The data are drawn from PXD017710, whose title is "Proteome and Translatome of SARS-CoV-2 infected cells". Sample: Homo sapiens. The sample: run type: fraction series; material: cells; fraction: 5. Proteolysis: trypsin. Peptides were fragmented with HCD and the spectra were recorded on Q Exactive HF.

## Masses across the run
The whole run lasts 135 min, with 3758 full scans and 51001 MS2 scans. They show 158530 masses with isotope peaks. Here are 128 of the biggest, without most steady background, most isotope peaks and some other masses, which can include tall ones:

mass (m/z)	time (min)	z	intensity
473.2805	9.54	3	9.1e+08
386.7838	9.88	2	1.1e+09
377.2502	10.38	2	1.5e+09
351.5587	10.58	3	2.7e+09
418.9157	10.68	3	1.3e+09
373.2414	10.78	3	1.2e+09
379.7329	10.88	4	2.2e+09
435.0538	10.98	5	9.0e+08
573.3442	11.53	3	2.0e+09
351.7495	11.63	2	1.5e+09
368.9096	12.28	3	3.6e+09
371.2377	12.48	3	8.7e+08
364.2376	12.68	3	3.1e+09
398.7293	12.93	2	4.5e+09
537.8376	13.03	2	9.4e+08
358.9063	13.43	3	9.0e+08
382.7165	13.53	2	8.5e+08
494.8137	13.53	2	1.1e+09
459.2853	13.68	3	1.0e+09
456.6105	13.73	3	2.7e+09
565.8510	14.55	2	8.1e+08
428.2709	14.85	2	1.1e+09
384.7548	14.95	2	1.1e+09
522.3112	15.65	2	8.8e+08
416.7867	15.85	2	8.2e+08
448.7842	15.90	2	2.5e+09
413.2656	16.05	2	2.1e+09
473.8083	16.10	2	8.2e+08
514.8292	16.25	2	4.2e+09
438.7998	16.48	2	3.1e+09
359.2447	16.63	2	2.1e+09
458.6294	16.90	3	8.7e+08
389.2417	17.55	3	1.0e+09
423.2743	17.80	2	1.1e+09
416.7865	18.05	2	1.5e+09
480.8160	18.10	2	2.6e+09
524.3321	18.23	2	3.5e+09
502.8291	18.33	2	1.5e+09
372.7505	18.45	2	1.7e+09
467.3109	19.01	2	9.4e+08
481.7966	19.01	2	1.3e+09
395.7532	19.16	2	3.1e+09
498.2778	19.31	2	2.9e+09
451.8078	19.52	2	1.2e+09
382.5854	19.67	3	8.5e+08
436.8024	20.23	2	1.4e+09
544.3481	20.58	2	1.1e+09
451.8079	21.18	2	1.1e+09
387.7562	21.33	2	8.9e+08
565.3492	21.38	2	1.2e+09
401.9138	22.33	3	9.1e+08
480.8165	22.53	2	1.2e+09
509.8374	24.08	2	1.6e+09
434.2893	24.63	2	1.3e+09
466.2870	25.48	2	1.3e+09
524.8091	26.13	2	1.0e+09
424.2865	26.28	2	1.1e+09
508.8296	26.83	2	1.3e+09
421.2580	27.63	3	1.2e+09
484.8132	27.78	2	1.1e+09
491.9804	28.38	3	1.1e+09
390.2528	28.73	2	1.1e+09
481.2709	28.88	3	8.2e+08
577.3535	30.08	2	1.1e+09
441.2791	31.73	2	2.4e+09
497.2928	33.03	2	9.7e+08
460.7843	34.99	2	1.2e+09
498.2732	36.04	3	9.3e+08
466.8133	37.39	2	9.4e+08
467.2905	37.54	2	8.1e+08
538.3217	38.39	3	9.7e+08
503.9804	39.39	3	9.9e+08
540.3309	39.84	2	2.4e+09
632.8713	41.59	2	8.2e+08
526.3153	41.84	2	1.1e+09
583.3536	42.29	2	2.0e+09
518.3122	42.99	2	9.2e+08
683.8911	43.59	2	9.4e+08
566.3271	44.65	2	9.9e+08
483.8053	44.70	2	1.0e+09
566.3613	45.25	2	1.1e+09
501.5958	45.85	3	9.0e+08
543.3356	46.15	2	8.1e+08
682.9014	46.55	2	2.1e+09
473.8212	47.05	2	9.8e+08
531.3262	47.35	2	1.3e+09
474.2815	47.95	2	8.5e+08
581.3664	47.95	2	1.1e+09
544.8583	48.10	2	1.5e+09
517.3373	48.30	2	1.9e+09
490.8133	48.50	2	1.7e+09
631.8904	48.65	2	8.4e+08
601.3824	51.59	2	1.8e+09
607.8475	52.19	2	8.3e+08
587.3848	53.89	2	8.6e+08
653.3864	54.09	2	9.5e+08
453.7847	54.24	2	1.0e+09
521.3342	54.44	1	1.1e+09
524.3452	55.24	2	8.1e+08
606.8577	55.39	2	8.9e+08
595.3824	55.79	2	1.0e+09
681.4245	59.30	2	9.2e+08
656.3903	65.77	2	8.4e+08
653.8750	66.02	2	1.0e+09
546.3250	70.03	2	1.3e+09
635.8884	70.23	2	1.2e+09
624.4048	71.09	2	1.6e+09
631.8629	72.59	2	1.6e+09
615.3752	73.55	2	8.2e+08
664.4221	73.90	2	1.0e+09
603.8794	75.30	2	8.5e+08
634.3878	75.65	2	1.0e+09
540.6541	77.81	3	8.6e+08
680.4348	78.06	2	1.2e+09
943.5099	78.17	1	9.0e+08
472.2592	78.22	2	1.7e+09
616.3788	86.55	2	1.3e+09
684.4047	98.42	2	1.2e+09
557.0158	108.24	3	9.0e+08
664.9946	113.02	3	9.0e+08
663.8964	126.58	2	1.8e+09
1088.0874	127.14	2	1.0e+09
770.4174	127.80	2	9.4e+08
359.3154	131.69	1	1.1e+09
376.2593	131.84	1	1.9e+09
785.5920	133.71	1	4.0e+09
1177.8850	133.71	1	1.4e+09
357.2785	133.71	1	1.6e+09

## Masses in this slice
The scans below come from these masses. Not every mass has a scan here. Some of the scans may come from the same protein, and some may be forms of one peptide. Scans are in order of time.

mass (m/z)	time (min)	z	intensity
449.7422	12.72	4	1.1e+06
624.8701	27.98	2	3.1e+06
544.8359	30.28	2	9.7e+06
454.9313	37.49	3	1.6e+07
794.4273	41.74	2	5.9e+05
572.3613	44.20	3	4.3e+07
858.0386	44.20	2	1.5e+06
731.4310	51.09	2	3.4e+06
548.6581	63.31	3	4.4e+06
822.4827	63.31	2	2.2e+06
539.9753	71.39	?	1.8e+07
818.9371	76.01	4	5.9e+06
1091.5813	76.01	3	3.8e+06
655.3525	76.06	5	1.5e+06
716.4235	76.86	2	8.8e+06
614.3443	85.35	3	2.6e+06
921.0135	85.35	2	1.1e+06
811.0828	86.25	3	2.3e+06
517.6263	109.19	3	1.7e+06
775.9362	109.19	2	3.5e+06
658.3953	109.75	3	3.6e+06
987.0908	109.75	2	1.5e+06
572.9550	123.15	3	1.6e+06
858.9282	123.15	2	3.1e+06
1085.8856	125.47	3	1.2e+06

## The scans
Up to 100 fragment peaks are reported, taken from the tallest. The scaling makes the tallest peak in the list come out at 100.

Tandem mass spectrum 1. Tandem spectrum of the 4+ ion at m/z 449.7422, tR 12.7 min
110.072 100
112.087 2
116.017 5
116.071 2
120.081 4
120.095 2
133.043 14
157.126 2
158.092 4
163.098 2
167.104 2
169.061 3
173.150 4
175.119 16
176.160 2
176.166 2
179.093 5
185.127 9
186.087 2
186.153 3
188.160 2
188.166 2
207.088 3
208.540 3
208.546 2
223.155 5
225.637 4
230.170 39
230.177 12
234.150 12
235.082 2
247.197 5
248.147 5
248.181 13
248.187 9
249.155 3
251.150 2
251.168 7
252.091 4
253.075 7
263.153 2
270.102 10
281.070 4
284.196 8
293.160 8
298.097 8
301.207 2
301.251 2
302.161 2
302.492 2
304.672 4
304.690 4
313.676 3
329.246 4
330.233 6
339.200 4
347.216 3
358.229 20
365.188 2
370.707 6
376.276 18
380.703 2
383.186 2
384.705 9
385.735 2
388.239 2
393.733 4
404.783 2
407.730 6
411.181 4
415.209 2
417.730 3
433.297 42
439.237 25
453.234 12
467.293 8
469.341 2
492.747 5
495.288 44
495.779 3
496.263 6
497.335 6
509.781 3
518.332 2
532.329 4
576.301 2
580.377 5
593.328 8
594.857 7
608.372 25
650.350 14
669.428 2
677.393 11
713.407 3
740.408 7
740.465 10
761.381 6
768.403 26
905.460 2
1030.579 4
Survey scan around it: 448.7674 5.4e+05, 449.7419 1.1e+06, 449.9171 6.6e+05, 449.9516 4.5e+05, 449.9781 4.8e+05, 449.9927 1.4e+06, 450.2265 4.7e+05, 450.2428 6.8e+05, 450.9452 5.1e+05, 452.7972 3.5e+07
Fragment annotation:
376.276,y1
433.297,y2
593.328,y3
650.350,y4
358.229,b1
495.288,b2
248.147,b2++
608.372,b3
304.690,b3++
768.403,b4
384.705,b4++
905.460,b5
453.234,b5++
302.492,b5+++
509.781,b6++
576.301,y3-NH3
761.381,y5-NH3
330.233,a1
467.293,a2
580.377,a3
740.408,a4
158.092,internal QG-CO
186.087,internal QG
223.155,internal HI-CO
251.150,internal HI
270.102,internal C[+57.0215]H-CO
298.097,internal C[+57.0215]H
411.181,internal HIC[+57.0215]
110.072,Imm-H
133.043,Imm-C(cam)
230.170,whole tag
Candidate sequences:
- [+229.1629]-QHIC[+57.0215]HIQGC[+57.0215]GK[+229.1629], probability 0.99
Source protein: Transcription factor Sp1 (SP1, P08047)

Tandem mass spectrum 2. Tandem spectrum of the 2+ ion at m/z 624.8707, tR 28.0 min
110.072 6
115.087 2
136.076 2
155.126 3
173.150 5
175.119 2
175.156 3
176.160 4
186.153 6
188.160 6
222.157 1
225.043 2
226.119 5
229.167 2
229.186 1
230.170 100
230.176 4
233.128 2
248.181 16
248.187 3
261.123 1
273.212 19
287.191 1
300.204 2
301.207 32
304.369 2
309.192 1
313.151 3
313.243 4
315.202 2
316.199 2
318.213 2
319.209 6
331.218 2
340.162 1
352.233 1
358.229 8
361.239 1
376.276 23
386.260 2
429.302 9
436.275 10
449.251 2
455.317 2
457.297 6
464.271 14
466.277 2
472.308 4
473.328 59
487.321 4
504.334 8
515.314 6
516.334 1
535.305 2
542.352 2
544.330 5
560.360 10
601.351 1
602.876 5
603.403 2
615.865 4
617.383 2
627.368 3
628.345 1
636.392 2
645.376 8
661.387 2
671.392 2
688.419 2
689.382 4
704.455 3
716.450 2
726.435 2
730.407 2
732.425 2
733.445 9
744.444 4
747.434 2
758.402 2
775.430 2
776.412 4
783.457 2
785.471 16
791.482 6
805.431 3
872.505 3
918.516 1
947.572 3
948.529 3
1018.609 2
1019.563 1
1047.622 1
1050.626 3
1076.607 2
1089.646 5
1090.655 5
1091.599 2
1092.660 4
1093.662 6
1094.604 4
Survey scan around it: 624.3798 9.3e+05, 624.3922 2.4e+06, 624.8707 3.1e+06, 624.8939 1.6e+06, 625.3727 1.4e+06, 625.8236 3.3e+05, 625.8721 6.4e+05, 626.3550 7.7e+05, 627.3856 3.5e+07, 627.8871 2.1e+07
Fragment annotation:
376.276,y1
473.328,y2
560.360,y3
688.419,y4
785.471,y5
948.529,y6
301.207,b1
464.271,b2
689.382,b4
776.412,b5
455.317,y2-H2O
542.352,y3-H2O
671.392,y4-NH3
758.402,b5-H2O
273.212,a1
436.275,a2
661.387,a4
615.865,precursor-H2O++
313.151,internal PQS
136.076,Imm-Y
230.170,whole tag
Candidate sequences:
- [+229.1629]-AYPQSPK[+229.1629], probability 0.99
Source protein: MAP7 domain-containing protein 2 (MAP7D2, Q96T17)
Likely co-fragmented peptide: [+229.1629]-AGVSTVQK[+229.1629] (2+), giving b2 358.229, b3 457.297, y2 504.334, b4 544.330, y3 603.403, b5 645.376, y4 704.455, b6 744.444, y5 791.482, b7 872.505, y7 947.572

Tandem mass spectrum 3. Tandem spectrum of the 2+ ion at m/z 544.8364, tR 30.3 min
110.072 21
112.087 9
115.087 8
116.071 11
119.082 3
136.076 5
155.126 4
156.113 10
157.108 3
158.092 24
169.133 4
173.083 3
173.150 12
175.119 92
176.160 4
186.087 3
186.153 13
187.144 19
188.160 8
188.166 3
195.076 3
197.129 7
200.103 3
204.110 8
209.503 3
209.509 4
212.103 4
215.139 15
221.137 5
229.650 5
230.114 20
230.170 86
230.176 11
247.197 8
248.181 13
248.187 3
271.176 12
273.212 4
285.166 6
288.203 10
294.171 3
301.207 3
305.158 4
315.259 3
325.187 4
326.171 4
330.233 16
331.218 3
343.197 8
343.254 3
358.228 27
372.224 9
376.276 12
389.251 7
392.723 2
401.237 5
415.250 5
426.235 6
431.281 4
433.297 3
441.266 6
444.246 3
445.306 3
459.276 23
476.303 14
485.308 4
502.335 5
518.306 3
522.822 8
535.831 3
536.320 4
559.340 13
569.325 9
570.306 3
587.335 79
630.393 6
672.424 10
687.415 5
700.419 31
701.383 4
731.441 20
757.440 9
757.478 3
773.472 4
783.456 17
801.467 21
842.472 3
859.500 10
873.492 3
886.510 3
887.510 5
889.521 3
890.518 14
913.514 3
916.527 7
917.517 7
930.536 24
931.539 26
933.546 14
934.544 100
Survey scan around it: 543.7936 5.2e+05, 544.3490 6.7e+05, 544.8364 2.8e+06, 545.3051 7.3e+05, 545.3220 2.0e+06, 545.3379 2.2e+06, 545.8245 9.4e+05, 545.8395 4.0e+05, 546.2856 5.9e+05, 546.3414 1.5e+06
Fragment annotation:
175.119,y1
288.203,y2
389.251,y3
502.335,y4
630.393,y5
731.441,y6
358.228,b1
459.276,b2
587.335,b3
700.419,b4
801.467,b5
157.108,y1-H2O
158.092,y1-NH3
271.176,y2-NH3
372.224,y3-NH3
485.308,y4-NH3
441.266,b2-H2O
569.325,b3-H2O
570.306,b3-NH3
783.456,b5-H2O
330.233,a1
431.281,a2
559.340,a3
672.424,a4
773.472,a5
535.831,precursor-H2O++
536.320,precursor-NH3++
325.187,internal TQI-H2O
343.197,internal TQI
444.246,internal TQIT
112.087,Imm-R-NH3
230.170,whole tag
Candidate sequences:
- [+229.1629]-QTQITLR, probability 0.99
Source protein: Nephronectin (NPNT, Q6UXI9)

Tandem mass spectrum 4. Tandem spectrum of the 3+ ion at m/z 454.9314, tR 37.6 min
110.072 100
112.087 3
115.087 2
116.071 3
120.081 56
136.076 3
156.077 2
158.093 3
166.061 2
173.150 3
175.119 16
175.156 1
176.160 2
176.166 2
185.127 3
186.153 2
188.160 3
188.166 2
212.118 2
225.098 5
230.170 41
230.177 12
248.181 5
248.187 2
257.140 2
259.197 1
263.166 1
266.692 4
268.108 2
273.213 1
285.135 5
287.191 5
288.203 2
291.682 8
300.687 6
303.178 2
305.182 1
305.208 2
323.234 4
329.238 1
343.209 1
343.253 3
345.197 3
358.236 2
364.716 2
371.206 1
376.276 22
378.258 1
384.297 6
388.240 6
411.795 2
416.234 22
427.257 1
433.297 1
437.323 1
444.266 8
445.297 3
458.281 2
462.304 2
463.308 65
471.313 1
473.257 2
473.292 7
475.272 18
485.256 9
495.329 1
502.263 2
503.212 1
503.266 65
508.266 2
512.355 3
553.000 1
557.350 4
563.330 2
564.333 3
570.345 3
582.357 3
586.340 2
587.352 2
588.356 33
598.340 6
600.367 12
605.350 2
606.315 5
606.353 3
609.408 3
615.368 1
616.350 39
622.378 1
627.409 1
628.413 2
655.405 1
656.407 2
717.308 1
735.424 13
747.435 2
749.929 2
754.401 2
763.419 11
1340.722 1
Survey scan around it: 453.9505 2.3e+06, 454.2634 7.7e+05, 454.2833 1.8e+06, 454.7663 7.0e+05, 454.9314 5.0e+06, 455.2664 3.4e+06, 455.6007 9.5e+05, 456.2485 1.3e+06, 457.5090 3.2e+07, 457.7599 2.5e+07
Fragment annotation:
376.276,y1
463.308,y2
600.367,y3
300.687,y3++
747.435,y4
287.191,b1
416.234,b2
503.266,b3
616.350,b4
763.419,b5
445.297,y2-H2O
582.357,y3-H2O
291.682,y3-H2O++
485.256,b3-H2O
598.340,b4-H2O
259.197,a1
388.240,a2
475.272,a3
588.356,a4
735.424,a5
225.098,internal HS
257.140,internal FH-CO
285.135,internal FH
110.072,Imm-H
120.081,Imm-F
230.170,whole tag
Candidate sequences:
- [+229.1629]-GESLFHSK[+229.1629], probability 0.99
Source protein: Epithelial cell adhesion molecule (EPCAM, P16422)

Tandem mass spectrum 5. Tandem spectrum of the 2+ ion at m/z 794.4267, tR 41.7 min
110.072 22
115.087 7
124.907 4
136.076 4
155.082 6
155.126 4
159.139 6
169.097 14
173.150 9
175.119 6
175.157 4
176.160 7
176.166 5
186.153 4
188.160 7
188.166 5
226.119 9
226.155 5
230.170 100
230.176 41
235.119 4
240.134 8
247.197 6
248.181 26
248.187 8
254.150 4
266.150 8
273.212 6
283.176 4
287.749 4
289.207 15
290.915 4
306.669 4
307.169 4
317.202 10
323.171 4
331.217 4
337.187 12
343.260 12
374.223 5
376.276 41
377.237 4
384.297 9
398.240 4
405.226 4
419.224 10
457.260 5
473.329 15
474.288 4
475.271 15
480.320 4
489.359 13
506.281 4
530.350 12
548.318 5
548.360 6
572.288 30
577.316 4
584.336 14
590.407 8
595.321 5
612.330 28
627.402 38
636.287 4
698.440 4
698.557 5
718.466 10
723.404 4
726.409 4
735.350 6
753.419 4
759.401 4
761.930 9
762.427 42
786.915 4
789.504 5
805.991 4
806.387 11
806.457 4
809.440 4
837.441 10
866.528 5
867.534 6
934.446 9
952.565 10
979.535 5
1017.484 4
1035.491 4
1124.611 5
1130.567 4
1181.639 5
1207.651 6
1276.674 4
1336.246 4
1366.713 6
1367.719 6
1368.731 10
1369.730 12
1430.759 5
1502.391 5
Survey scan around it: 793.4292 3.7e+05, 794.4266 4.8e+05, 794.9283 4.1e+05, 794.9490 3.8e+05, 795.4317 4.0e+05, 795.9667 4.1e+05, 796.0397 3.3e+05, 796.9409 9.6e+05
Fragment annotation:
376.276,y1
489.359,y2
590.407,y3
718.466,y4
789.504,y5
952.565,y6
1124.611,y8
317.202,b1
636.287,b4
1207.651,y9-CH4SO
457.260,b3-CH4SO
572.288,b4-CH4SO
735.350,b5-CH4SO
806.387,b6-CH4SO
934.446,b7-CH4SO
1035.491,b8-CH4SO
289.207,a1
762.427,precursor-CH4SO++
136.076,Imm-Y
230.170,whole tag
Candidate sequences:
- [+229.1629]-SM[+15.9949]GDYAQTLK[+229.1629], probability 0.90
Source protein: Transmembrane protein 209 (TMEM209, Q96SK2)
Likely co-fragmented peptide: [+229.1629]-GSTHPQPGVSPPAAPAAPGPK[+229.1629] (3+), giving b2 374.223, y2 473.329, b3 475.271, y3 530.350, b4 612.330, y4 627.402, y5 698.440, b6 837.441, y7 866.528

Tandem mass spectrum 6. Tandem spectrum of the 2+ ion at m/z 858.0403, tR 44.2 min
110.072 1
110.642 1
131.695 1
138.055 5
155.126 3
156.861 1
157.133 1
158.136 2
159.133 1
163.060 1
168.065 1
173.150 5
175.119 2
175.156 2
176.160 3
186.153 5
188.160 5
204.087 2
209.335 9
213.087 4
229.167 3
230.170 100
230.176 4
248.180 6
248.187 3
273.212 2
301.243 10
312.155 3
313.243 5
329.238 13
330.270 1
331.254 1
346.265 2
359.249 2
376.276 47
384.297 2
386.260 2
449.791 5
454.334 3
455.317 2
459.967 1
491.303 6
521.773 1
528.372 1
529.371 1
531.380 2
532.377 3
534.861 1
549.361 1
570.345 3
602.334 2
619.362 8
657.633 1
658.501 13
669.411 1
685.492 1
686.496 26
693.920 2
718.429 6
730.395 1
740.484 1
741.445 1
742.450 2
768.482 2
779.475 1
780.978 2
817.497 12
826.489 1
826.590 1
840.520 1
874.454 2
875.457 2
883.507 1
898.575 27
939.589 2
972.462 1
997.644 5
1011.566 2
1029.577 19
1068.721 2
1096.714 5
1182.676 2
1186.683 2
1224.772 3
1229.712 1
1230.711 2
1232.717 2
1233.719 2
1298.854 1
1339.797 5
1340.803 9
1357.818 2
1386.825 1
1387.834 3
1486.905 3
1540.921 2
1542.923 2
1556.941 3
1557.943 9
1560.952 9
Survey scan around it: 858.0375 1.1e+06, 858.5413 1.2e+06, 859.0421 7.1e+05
Fragment annotation:
376.276,y1
491.303,y2
619.362,y3
718.429,y4
817.497,y5
1029.577,y7
1386.825,y8
693.920,y8++
329.238,b1
686.496,b2
898.575,b4
449.791,b4++
997.644,b5
1096.714,b6
1224.772,b7
1339.797,b8
359.249,y1-NH3
602.334,y3-NH3
1011.566,y7-H2O
301.243,a1
658.501,a2
1068.721,a6
213.087,internal PD
312.155,internal PDV
455.317,internal K[+229.1629]P
570.345,internal K[+229.1629]PD
669.411,internal K[+229.1629]PDV
230.170,whole tag
Candidate sequences:
- [+229.1629]-VK[+229.1629]PDVVQDK[+229.1629], probability 0.99
Source protein: RRP15-like protein (RRP15, Q9Y3B9)

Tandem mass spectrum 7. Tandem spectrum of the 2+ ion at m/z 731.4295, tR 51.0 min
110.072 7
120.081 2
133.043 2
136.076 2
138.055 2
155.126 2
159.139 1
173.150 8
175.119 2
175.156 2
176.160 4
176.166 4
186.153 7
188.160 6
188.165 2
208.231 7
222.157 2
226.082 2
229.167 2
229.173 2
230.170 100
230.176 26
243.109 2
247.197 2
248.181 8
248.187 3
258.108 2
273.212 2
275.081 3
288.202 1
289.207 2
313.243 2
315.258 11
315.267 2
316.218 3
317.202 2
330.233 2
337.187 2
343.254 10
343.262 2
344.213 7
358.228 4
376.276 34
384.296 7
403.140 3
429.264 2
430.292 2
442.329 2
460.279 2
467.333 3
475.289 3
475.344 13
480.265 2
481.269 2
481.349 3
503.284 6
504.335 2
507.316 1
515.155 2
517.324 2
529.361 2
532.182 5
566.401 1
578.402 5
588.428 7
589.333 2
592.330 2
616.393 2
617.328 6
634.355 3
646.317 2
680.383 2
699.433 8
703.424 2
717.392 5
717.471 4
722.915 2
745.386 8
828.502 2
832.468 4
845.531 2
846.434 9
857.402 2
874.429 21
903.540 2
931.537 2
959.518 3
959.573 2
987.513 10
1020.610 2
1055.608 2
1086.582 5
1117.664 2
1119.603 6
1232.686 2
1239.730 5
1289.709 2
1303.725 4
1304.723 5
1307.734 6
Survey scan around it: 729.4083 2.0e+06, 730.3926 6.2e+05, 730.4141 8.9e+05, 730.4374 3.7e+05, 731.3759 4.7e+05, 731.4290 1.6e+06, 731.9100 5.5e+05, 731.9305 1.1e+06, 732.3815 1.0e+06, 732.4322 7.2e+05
Fragment annotation:
376.276,y1
475.344,y2
588.428,y3
717.471,y4
845.531,y5
959.573,y6
1119.603,y7
343.254,b1
503.284,b2
617.328,b3
745.386,b4
874.429,b5
987.513,b6
1086.582,b7
828.502,y5-NH3
857.402,b5-NH3
315.258,a1
475.289,a2
589.333,a3
717.392,a4
846.434,a5
959.518,a6
722.915,precursor-NH3++
403.140,internal C[+57.0215]NQ
532.182,internal C[+57.0215]NQE
133.043,Imm-C(cam)
230.170,whole tag
Candidate sequences:
- [+229.1629]-IC[+57.0215]NQEIVK[+229.1629], probability 0.99
Source protein: Vesicle transport protein SEC20 (BNIP1, Q12981)

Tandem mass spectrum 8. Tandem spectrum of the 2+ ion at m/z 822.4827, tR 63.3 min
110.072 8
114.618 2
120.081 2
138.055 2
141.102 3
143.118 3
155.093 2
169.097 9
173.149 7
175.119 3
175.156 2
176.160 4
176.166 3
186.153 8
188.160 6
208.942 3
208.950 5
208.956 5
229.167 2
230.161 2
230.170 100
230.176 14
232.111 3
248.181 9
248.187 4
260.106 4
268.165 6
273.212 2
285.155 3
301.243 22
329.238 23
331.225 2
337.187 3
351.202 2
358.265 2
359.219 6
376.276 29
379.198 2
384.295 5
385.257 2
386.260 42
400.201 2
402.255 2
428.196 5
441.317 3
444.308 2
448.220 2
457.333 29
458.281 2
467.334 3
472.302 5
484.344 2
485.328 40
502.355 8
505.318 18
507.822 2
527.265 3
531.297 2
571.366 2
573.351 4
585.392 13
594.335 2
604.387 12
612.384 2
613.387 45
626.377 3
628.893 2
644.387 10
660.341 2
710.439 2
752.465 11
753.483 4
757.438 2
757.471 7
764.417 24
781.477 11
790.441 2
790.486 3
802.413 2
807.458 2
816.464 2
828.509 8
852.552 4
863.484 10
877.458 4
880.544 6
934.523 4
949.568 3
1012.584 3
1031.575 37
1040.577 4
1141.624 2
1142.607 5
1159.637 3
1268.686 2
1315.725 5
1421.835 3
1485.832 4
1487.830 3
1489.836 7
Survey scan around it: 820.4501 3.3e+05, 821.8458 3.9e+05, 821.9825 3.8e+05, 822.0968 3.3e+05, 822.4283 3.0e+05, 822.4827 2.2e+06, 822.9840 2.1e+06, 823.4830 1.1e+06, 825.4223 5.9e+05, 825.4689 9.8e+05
Fragment annotation:
376.276,y1
505.318,y2
604.387,y3
764.417,y4
863.484,y5
934.523,y6
1031.575,y7
1159.637,y8
1315.725,y10
329.238,b1
386.260,b2
485.328,b3
613.387,b4
710.439,b5
781.477,b6
880.544,b7
1040.577,b8
1268.686,b10
1141.624,y8-H2O
1142.607,y8-NH3
301.243,a1
358.265,a2
457.333,a3
585.392,a4
753.483,a6
852.552,a7
1012.584,a8
141.102,internal PA-CO
169.097,internal PA
232.111,internal VC[+57.0215]-CO
260.106,internal VC[+57.0215]
268.165,internal PAV
285.155,internal GVQ
428.196,internal PAVC[+57.0215]
527.265,internal PAVC[+57.0215]V
230.170,whole tag
Candidate sequences:
- [+229.1629]-VGVQPAVC[+57.0215]VEK[+229.1629], probability 0.99
Source protein: MAP7 domain-containing protein 2 (MAP7D2, Q96T17)

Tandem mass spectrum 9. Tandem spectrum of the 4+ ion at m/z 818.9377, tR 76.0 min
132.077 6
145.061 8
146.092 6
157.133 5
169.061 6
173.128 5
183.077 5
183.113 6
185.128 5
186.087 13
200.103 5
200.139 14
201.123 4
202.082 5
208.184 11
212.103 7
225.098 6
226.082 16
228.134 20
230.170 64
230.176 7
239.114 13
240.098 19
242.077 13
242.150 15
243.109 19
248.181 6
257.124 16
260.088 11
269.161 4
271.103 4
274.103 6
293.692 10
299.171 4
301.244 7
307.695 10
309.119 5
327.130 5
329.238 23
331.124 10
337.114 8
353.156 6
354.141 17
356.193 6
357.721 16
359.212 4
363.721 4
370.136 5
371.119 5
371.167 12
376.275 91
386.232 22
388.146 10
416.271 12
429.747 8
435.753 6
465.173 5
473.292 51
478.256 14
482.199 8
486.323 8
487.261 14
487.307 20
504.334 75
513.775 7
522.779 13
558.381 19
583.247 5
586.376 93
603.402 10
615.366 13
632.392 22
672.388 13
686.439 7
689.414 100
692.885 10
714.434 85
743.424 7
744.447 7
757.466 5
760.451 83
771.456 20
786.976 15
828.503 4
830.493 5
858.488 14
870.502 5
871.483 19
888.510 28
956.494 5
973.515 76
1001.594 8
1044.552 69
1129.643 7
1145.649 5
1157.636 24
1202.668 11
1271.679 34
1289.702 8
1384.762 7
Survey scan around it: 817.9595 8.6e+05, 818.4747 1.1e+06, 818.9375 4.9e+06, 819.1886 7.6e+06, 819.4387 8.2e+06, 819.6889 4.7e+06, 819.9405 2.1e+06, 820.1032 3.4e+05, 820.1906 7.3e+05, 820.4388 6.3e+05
Fragment annotation:
376.275,y1
504.334,y2
632.392,y3
689.414,y4
760.451,y5
888.510,y6
1001.594,y7
1145.649,y9
1202.668,y10
1289.702,y11
329.238,b1
416.271,b2
473.292,b3
586.376,b4
714.434,b5
771.456,b6
858.488,b7
973.515,b8
1044.552,b9
1157.636,b10
1271.679,b11
1384.762,b12
486.323,y2-H2O
487.307,y2-NH3
615.366,y3-NH3
672.388,y4-NH3
743.424,y5-NH3
871.483,y6-NH3
956.494,b8-NH3
301.244,a1
558.381,a4
686.439,a5
830.493,a7
1129.643,a10
145.061,internal SG
157.133,internal AL-CO
173.128,internal SL-CO
183.113,internal SL-H2O
185.128,internal AL
186.087,internal QG
200.103,internal QA
200.139,internal LN-CO
201.123,internal SL
202.082,internal SGG
228.134,internal LN
242.077,internal GSD-H2O
242.150,internal LQ
243.109,internal QN
257.124,internal QQ
260.088,internal GSD
274.103,internal SDA
299.171,internal GLQ
331.124,internal GSDA
356.193,internal NIQ
371.167,internal QQN
388.146,internal QGSD
230.170,whole tag
Candidate sequences:
- [+229.1629]-VSGLQGSDALNIQQNQTSGGSLQAGQQK[+229.1629], probability 0.99
Source protein: Transcription factor Sp1 (SP1, P08047)

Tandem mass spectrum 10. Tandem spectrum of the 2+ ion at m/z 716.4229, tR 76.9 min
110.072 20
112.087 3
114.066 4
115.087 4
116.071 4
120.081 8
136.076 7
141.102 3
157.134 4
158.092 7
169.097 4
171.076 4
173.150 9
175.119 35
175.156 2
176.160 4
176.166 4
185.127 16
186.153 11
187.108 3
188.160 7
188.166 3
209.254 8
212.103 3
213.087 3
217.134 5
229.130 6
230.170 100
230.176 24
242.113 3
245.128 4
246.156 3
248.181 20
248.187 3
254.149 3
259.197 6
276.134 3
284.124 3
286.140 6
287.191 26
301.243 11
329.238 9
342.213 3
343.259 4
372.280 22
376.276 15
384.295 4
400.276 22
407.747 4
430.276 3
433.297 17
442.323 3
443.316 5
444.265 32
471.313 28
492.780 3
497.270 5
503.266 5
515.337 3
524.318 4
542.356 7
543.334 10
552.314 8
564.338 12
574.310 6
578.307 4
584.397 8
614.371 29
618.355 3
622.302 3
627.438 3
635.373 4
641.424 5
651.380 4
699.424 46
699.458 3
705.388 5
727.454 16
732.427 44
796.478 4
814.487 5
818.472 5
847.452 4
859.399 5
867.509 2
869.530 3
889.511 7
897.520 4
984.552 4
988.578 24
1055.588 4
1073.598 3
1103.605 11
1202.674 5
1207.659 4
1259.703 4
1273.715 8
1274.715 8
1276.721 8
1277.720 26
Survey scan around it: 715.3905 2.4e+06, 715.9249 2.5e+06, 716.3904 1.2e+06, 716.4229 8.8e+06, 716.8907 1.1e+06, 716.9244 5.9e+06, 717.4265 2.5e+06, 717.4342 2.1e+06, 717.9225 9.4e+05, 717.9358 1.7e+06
Fragment annotation:
175.119,y1
246.156,y2
430.276,y4
618.355,y6
705.388,y7
818.472,y8
889.511,y9
988.578,y10
1103.605,y11
329.238,b1
444.265,b2
543.334,b3
614.371,b4
727.454,b5
814.487,b6
1073.598,b9
158.092,y1-NH3
229.130,y2-NH3
342.213,y3-NH3
796.478,b6-H2O
897.520,b7-H2O
984.552,b8-H2O
1055.588,b9-H2O
301.243,a1
515.337,a3
699.458,a5
286.140,internal DVA
112.087,Imm-R-NH3
230.170,whole tag
Candidate sequences:
- [+229.1629]-VDVAISTSALAR, probability 0.99
Source protein: COMM domain-containing protein 5 (COMMD5, Q9GZQ3)

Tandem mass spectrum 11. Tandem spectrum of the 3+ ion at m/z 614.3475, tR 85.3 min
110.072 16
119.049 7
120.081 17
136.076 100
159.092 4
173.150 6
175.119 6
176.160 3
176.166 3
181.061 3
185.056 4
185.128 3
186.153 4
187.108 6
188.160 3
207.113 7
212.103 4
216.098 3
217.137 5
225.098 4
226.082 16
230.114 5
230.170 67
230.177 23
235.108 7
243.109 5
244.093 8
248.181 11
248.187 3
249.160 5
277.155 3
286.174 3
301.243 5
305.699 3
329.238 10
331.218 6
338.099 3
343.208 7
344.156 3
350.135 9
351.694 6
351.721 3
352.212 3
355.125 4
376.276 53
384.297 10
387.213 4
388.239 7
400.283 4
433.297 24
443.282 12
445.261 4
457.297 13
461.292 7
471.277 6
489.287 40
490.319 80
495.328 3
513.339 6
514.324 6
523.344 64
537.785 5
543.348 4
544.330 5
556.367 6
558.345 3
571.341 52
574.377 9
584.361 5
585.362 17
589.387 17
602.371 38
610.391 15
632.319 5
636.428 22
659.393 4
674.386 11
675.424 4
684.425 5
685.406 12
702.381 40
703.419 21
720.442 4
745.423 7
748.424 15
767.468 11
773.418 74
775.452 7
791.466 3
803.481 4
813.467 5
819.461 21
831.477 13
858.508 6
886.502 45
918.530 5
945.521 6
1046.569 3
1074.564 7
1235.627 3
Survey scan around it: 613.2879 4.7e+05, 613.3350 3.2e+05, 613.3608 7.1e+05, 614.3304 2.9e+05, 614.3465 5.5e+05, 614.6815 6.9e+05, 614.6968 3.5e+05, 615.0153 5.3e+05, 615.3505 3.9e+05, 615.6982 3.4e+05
Fragment annotation:
376.276,y1
523.344,y2
636.428,y3
767.468,y4
331.218,b1
388.239,b2
489.287,b3
602.371,b4
703.419,b5
831.477,b6
945.521,b7
1074.564,b8
471.277,b3-H2O
584.361,b4-H2O
685.406,b5-H2O
813.467,b6-H2O
461.292,a3
574.377,a4
675.424,a5
803.481,a6
1046.569,a8
344.156,internal TQN
120.081,Imm-F
230.170,whole tag
Candidate sequences:
- [+229.1629]-TGTLTQNEMIFK[+229.1629], probability 0.99
Source protein: Probable phospholipid-transporting ATPase IIA (ATP9A, O75110) (or a close relative)

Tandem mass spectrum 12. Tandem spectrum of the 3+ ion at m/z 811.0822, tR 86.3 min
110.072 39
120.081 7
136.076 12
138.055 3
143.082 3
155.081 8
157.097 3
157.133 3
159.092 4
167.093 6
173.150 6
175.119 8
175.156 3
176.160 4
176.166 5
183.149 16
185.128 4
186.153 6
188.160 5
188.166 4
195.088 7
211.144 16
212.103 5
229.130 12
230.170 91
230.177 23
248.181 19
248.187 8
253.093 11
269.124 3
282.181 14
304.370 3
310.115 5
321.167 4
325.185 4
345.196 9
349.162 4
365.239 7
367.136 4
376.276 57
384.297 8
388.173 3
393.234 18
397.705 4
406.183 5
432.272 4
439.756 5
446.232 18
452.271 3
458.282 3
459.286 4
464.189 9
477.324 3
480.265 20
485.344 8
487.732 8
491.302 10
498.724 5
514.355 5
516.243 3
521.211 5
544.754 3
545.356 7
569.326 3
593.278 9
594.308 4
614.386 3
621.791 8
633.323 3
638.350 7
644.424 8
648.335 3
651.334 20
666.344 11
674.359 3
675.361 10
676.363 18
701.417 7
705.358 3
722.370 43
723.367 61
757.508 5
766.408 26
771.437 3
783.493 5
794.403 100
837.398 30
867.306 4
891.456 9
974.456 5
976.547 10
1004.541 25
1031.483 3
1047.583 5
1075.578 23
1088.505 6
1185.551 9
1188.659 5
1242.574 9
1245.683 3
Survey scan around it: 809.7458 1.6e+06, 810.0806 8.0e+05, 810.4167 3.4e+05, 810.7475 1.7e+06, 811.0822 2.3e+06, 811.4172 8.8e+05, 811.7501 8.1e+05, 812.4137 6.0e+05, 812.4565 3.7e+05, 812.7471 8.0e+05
Fragment annotation:
376.276,y1
491.302,y2
651.334,y3
722.370,y4
837.398,y5
974.456,y6
487.732,y6++
1031.483,y7
516.243,y7++
1088.505,y8
544.754,y8++
1185.551,y9
593.278,y9++
1242.574,y10
621.791,y10++
393.234,b1
480.265,b2
666.344,b3
723.367,b4
794.403,b5
891.456,b6
1004.541,b7
1075.578,b8
1188.659,b9
1245.683,b10
633.323,y3-H2O
648.335,b3-H2O
705.358,b4-H2O
365.239,a1
452.271,a2
638.350,a3
766.408,a5
976.547,a7
1047.583,a8
155.081,internal GP
157.133,internal LA-CO
167.093,internal GH-CO
183.149,internal PL-CO
185.128,internal LA
195.088,internal GH
211.144,internal PL
212.103,internal GPG
253.093,internal HD
269.124,internal GPGG
282.181,internal APL
310.115,internal GHD
325.185,internal IGPG
349.162,internal PGGH
367.136,internal GGHD
464.189,internal PGGHD
110.072,Imm-H
136.076,Imm-Y
159.092,Imm-W
230.170,whole tag
Candidate sequences:
- [+229.1629]-YSWGAPLAIGPGGHDAC[+57.0215]DK[+229.1629] via the M+1 peak, probability 0.99
Source protein: MAP7 domain-containing protein 2 (MAP7D2, Q96T17)

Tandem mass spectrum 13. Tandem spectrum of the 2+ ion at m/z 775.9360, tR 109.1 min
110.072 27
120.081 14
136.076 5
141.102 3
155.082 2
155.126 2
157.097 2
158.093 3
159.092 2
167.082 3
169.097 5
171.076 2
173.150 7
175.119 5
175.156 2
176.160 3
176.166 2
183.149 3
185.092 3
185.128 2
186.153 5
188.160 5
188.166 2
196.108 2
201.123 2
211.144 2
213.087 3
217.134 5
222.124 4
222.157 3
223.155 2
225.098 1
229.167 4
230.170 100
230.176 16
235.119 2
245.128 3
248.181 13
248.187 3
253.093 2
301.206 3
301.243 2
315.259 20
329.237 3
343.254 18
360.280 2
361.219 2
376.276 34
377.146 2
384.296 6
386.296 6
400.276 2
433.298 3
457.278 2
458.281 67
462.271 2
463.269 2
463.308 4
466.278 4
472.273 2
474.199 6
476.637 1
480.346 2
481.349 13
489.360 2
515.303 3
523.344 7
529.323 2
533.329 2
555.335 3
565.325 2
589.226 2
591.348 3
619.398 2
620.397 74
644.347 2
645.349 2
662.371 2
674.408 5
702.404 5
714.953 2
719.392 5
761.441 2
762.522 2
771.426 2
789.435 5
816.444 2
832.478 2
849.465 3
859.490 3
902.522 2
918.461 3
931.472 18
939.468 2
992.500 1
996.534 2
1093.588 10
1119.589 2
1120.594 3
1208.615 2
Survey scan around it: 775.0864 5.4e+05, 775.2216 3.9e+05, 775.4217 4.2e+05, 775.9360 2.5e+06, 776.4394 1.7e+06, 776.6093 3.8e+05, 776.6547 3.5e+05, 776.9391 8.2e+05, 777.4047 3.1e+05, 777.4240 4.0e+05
Fragment annotation:
376.276,y1
523.344,y2
620.397,y3
849.465,y6
996.534,y7
1093.588,y8
1208.615,y9
343.254,b1
458.281,b2
555.335,b3
702.404,b4
816.444,b6
931.472,b7
315.259,a1
674.408,a4
185.092,internal DP-CO
213.087,internal DP
217.134,internal PF-CO
245.128,internal PF
377.146,internal FGGD
474.199,internal PFGGD
120.081,Imm-F
230.170,whole tag
Candidate sequences:
- [+229.1629]-IDPFGGDPFK[+229.1629], probability 0.99
Source protein: Epidermal growth factor receptor substrate 15 (EPS15, P42566)

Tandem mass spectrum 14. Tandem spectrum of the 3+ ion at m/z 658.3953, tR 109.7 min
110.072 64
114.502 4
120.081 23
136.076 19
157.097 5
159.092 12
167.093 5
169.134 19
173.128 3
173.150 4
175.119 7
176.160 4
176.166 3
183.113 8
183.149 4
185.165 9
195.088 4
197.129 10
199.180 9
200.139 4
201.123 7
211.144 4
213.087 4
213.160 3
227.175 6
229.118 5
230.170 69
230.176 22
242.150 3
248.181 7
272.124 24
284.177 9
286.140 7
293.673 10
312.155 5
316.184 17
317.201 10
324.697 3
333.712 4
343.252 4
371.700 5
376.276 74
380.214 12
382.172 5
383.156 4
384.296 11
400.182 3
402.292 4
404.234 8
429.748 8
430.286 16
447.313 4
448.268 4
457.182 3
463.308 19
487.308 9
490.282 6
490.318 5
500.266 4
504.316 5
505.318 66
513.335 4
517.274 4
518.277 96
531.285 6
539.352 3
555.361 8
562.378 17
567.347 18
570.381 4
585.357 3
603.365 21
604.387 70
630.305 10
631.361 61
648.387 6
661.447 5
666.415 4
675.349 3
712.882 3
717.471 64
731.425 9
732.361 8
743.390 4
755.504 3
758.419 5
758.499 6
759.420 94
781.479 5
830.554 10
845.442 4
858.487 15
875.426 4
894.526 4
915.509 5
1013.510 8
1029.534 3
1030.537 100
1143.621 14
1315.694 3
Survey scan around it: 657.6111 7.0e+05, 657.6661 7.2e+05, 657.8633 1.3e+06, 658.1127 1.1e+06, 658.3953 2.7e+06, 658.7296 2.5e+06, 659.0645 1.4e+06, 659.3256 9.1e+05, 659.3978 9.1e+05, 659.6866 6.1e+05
Fragment annotation:
376.276,y1
505.318,y2
604.387,y3
717.471,y4
830.554,y5
317.201,b1
404.234,b2
518.277,b3
631.361,b4
759.420,b5
858.487,b6
915.509,b7
1030.537,b8
1143.621,b9
487.308,y2-H2O
500.266,b3-H2O
1013.510,b8-NH3
490.282,a3
603.365,a4
731.425,a5
157.097,internal VG
185.165,internal IV-CO
199.180,internal LI-CO
201.123,internal DL-CO
213.160,internal IV
227.175,internal LI
229.118,internal DL
242.150,internal IQ
272.124,internal VGD
286.140,internal GDL
400.182,internal QVGD
230.170,whole tag
Candidate sequences:
- [+229.1629]-SSNIQVGDLIIVEK[+229.1629], probability 0.99
Source protein: Probable phospholipid-transporting ATPase IIA (ATP9A, O75110)

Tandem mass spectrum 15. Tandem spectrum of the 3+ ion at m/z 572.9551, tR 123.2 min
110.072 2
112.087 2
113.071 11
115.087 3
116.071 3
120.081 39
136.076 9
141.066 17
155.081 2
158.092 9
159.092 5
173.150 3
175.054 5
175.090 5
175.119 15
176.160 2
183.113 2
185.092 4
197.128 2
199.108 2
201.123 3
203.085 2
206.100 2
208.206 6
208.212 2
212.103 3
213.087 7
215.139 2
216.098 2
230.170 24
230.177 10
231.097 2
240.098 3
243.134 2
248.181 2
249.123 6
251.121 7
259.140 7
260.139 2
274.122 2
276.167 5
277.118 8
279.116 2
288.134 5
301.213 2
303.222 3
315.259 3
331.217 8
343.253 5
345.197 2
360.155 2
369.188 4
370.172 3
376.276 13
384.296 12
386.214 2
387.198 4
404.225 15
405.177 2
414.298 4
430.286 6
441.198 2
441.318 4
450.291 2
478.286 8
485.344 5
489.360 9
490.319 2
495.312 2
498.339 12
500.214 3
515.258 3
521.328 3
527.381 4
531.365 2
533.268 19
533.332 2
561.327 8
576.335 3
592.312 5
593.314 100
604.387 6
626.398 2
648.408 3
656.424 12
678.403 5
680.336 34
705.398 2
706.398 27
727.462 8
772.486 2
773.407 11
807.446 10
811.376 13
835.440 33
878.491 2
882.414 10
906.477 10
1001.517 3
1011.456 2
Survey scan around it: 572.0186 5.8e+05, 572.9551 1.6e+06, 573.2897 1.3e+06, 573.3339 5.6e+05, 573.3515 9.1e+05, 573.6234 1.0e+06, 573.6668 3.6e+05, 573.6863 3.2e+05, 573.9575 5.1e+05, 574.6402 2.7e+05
Fragment annotation:
175.119,y1
276.167,y2
404.225,y3
533.268,y4
680.336,y5
811.376,y6
882.414,y7
1011.456,y8
331.217,b1
478.286,b2
593.314,b3
706.398,b4
835.440,b5
906.477,b6
158.092,y1-NH3
259.140,y2-NH3
386.214,y3-H2O
387.198,y3-NH3
515.258,y4-H2O
303.222,a1
450.291,a2
678.403,a4
807.446,a5
175.090,internal AM-CO
203.085,internal AM
215.139,internal LE-CO
243.134,internal LE
249.123,internal FE-CO
251.121,internal MF-CO
277.118,internal FE
279.116,internal MF
405.177,internal FEQ
112.087,Imm-R-NH3
120.081,Imm-F
230.170,whole tag
Candidate sequences:
- [+229.1629]-TFDLEAMFEQTR, probability 0.99
Source protein: WD repeat-containing protein 70 (WDR70, Q9NW82)

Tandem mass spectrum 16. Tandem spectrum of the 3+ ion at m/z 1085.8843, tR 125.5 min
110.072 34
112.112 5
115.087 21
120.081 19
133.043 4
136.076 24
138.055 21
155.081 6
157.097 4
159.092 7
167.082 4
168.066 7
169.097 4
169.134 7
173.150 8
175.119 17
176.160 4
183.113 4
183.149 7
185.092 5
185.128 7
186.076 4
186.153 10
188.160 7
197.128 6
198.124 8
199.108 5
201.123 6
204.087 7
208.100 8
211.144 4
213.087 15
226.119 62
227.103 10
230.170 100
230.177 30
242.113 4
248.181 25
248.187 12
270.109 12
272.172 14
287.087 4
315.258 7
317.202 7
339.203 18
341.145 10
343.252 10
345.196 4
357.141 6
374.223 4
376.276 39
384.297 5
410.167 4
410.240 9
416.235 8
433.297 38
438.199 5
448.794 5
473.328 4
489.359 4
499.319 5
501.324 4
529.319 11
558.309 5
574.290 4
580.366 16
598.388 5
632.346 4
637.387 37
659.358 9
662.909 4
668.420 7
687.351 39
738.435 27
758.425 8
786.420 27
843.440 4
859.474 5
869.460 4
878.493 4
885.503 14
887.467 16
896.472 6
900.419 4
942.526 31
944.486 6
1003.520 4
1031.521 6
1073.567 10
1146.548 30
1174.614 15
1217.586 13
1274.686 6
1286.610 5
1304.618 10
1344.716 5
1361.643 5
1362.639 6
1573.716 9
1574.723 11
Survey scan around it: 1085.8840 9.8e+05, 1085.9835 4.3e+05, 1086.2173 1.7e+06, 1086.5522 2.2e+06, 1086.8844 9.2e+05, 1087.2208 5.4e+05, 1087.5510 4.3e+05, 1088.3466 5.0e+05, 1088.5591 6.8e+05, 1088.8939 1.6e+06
Fragment annotation:
376.276,y1
433.297,y2
580.366,y3
637.387,y4
738.435,y5
885.503,y6
942.526,y7
1073.567,y8
1174.614,y9
1344.716,y11
317.202,b1
374.223,b2
558.309,b4
687.351,b5
786.420,b6
887.467,b7
944.486,b8
1031.521,b9
1146.548,b10
1217.586,b11
1304.618,b12
1361.643,b13
1573.716,b15
869.460,b7-H2O
1286.610,b12-H2O
659.358,a5
758.425,a6
859.474,a7
1003.520,a9
242.113,internal GPS
270.109,internal GPD
339.203,internal PQL
341.145,internal DPQ
357.141,internal SGPD
410.240,internal PQLA
438.199,internal PDPQ
120.081,Imm-F
230.170,whole tag
1362.639,b13 isotope
1574.723,b15 isotope
Candidate sequences:
- [+229.1629]-SGPSEVTGSDASGPDPQLAVTMGFTGFGK[+229.1629], probability 0.99
Source protein: WD repeat-containing protein 70 (WDR70, Q9NW82)

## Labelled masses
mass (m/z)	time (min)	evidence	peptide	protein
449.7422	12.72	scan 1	[+229.1629]-QHIC[+57.0215]HIQGC[+57.0215]GK[+229.1629]	SP1
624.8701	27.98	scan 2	[+229.1629]-AYPQSPK[+229.1629]	MAP7D2
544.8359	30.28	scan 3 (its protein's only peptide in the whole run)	[+229.1629]-QTQITLR	NPNT (rests on one peptide)
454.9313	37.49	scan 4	[+229.1629]-GESLFHSK[+229.1629]	EPCAM
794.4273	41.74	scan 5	[+229.1629]-SM[+15.9949]GDYAQTLK[+229.1629]	TMEM209
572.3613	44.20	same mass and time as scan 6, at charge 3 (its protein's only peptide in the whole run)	[+229.1629]-VK[+229.1629]PDVVQDK[+229.1629]	RRP15 (rests on one peptide)
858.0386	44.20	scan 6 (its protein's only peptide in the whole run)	[+229.1629]-VK[+229.1629]PDVVQDK[+229.1629]	RRP15 (rests on one peptide)
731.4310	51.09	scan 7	[+229.1629]-IC[+57.0215]NQEIVK[+229.1629]	BNIP1
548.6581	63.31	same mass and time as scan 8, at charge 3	[+229.1629]-VGVQPAVC[+57.0215]VEK[+229.1629]	MAP7D2
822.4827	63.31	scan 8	[+229.1629]-VGVQPAVC[+57.0215]VEK[+229.1629]	MAP7D2
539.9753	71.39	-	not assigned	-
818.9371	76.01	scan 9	[+229.1629]-VSGLQGSDALNIQQNQTSGGSLQAGQQK[+229.1629]	SP1
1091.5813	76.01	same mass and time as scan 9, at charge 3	[+229.1629]-VSGLQGSDALNIQQNQTSGGSLQAGQQK[+229.1629]	SP1
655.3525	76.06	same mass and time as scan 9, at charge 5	[+229.1629]-VSGLQGSDALNIQQNQTSGGSLQAGQQK[+229.1629]	SP1
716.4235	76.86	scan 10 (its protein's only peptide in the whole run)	[+229.1629]-VDVAISTSALAR	COMMD5 (rests on one peptide)
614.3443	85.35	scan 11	[+229.1629]-TGTLTQNEMIFK[+229.1629]	ATP9A (or a close relative)
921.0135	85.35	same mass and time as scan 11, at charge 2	[+229.1629]-TGTLTQNEMIFK[+229.1629]	ATP9A (or a close relative)
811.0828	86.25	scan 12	[+229.1629]-YSWGAPLAIGPGGHDAC[+57.0215]DK[+229.1629] via the M+1 peak	MAP7D2
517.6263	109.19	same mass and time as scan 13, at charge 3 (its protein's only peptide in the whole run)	[+229.1629]-IDPFGGDPFK[+229.1629]	EPS15 (rests on one peptide)
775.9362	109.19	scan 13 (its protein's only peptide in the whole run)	[+229.1629]-IDPFGGDPFK[+229.1629]	EPS15 (rests on one peptide)
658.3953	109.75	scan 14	[+229.1629]-SSNIQVGDLIIVEK[+229.1629]	ATP9A
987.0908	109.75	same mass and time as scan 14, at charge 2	[+229.1629]-SSNIQVGDLIIVEK[+229.1629]	ATP9A
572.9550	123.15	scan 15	[+229.1629]-TFDLEAMFEQTR	WDR70
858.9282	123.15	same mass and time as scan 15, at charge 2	[+229.1629]-TFDLEAMFEQTR	WDR70
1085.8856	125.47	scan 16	[+229.1629]-SGPSEVTGSDASGPDPQLAVTMGFTGFGK[+229.1629]	WDR70

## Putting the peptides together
- Scans 1 and 9: 2 peptides of Transcription factor Sp1 (SP1, P08047). These scans cover residues 359-386 and 625-635 of its 785 residues.
- Scans 2, 8 and 12: 3 peptides of MAP7 domain-containing protein 2 (MAP7D2, Q96T17). These scans cover residues 147-165, 300-306 and 567-577 of its 732 residues.
- Scans 11 and 14: 2 peptides of Probable phospholipid-transporting ATPase IIA (ATP9A, O75110). These scans cover residues 152-165 and 393-404 of its 1047 residues. 1 of the peptides could also come from a close relative.
- Scans 15 and 16: 2 peptides of WD repeat-containing protein 70 (WDR70, Q9NW82). These scans cover residues 4-32 and 36-47 of its 654 residues.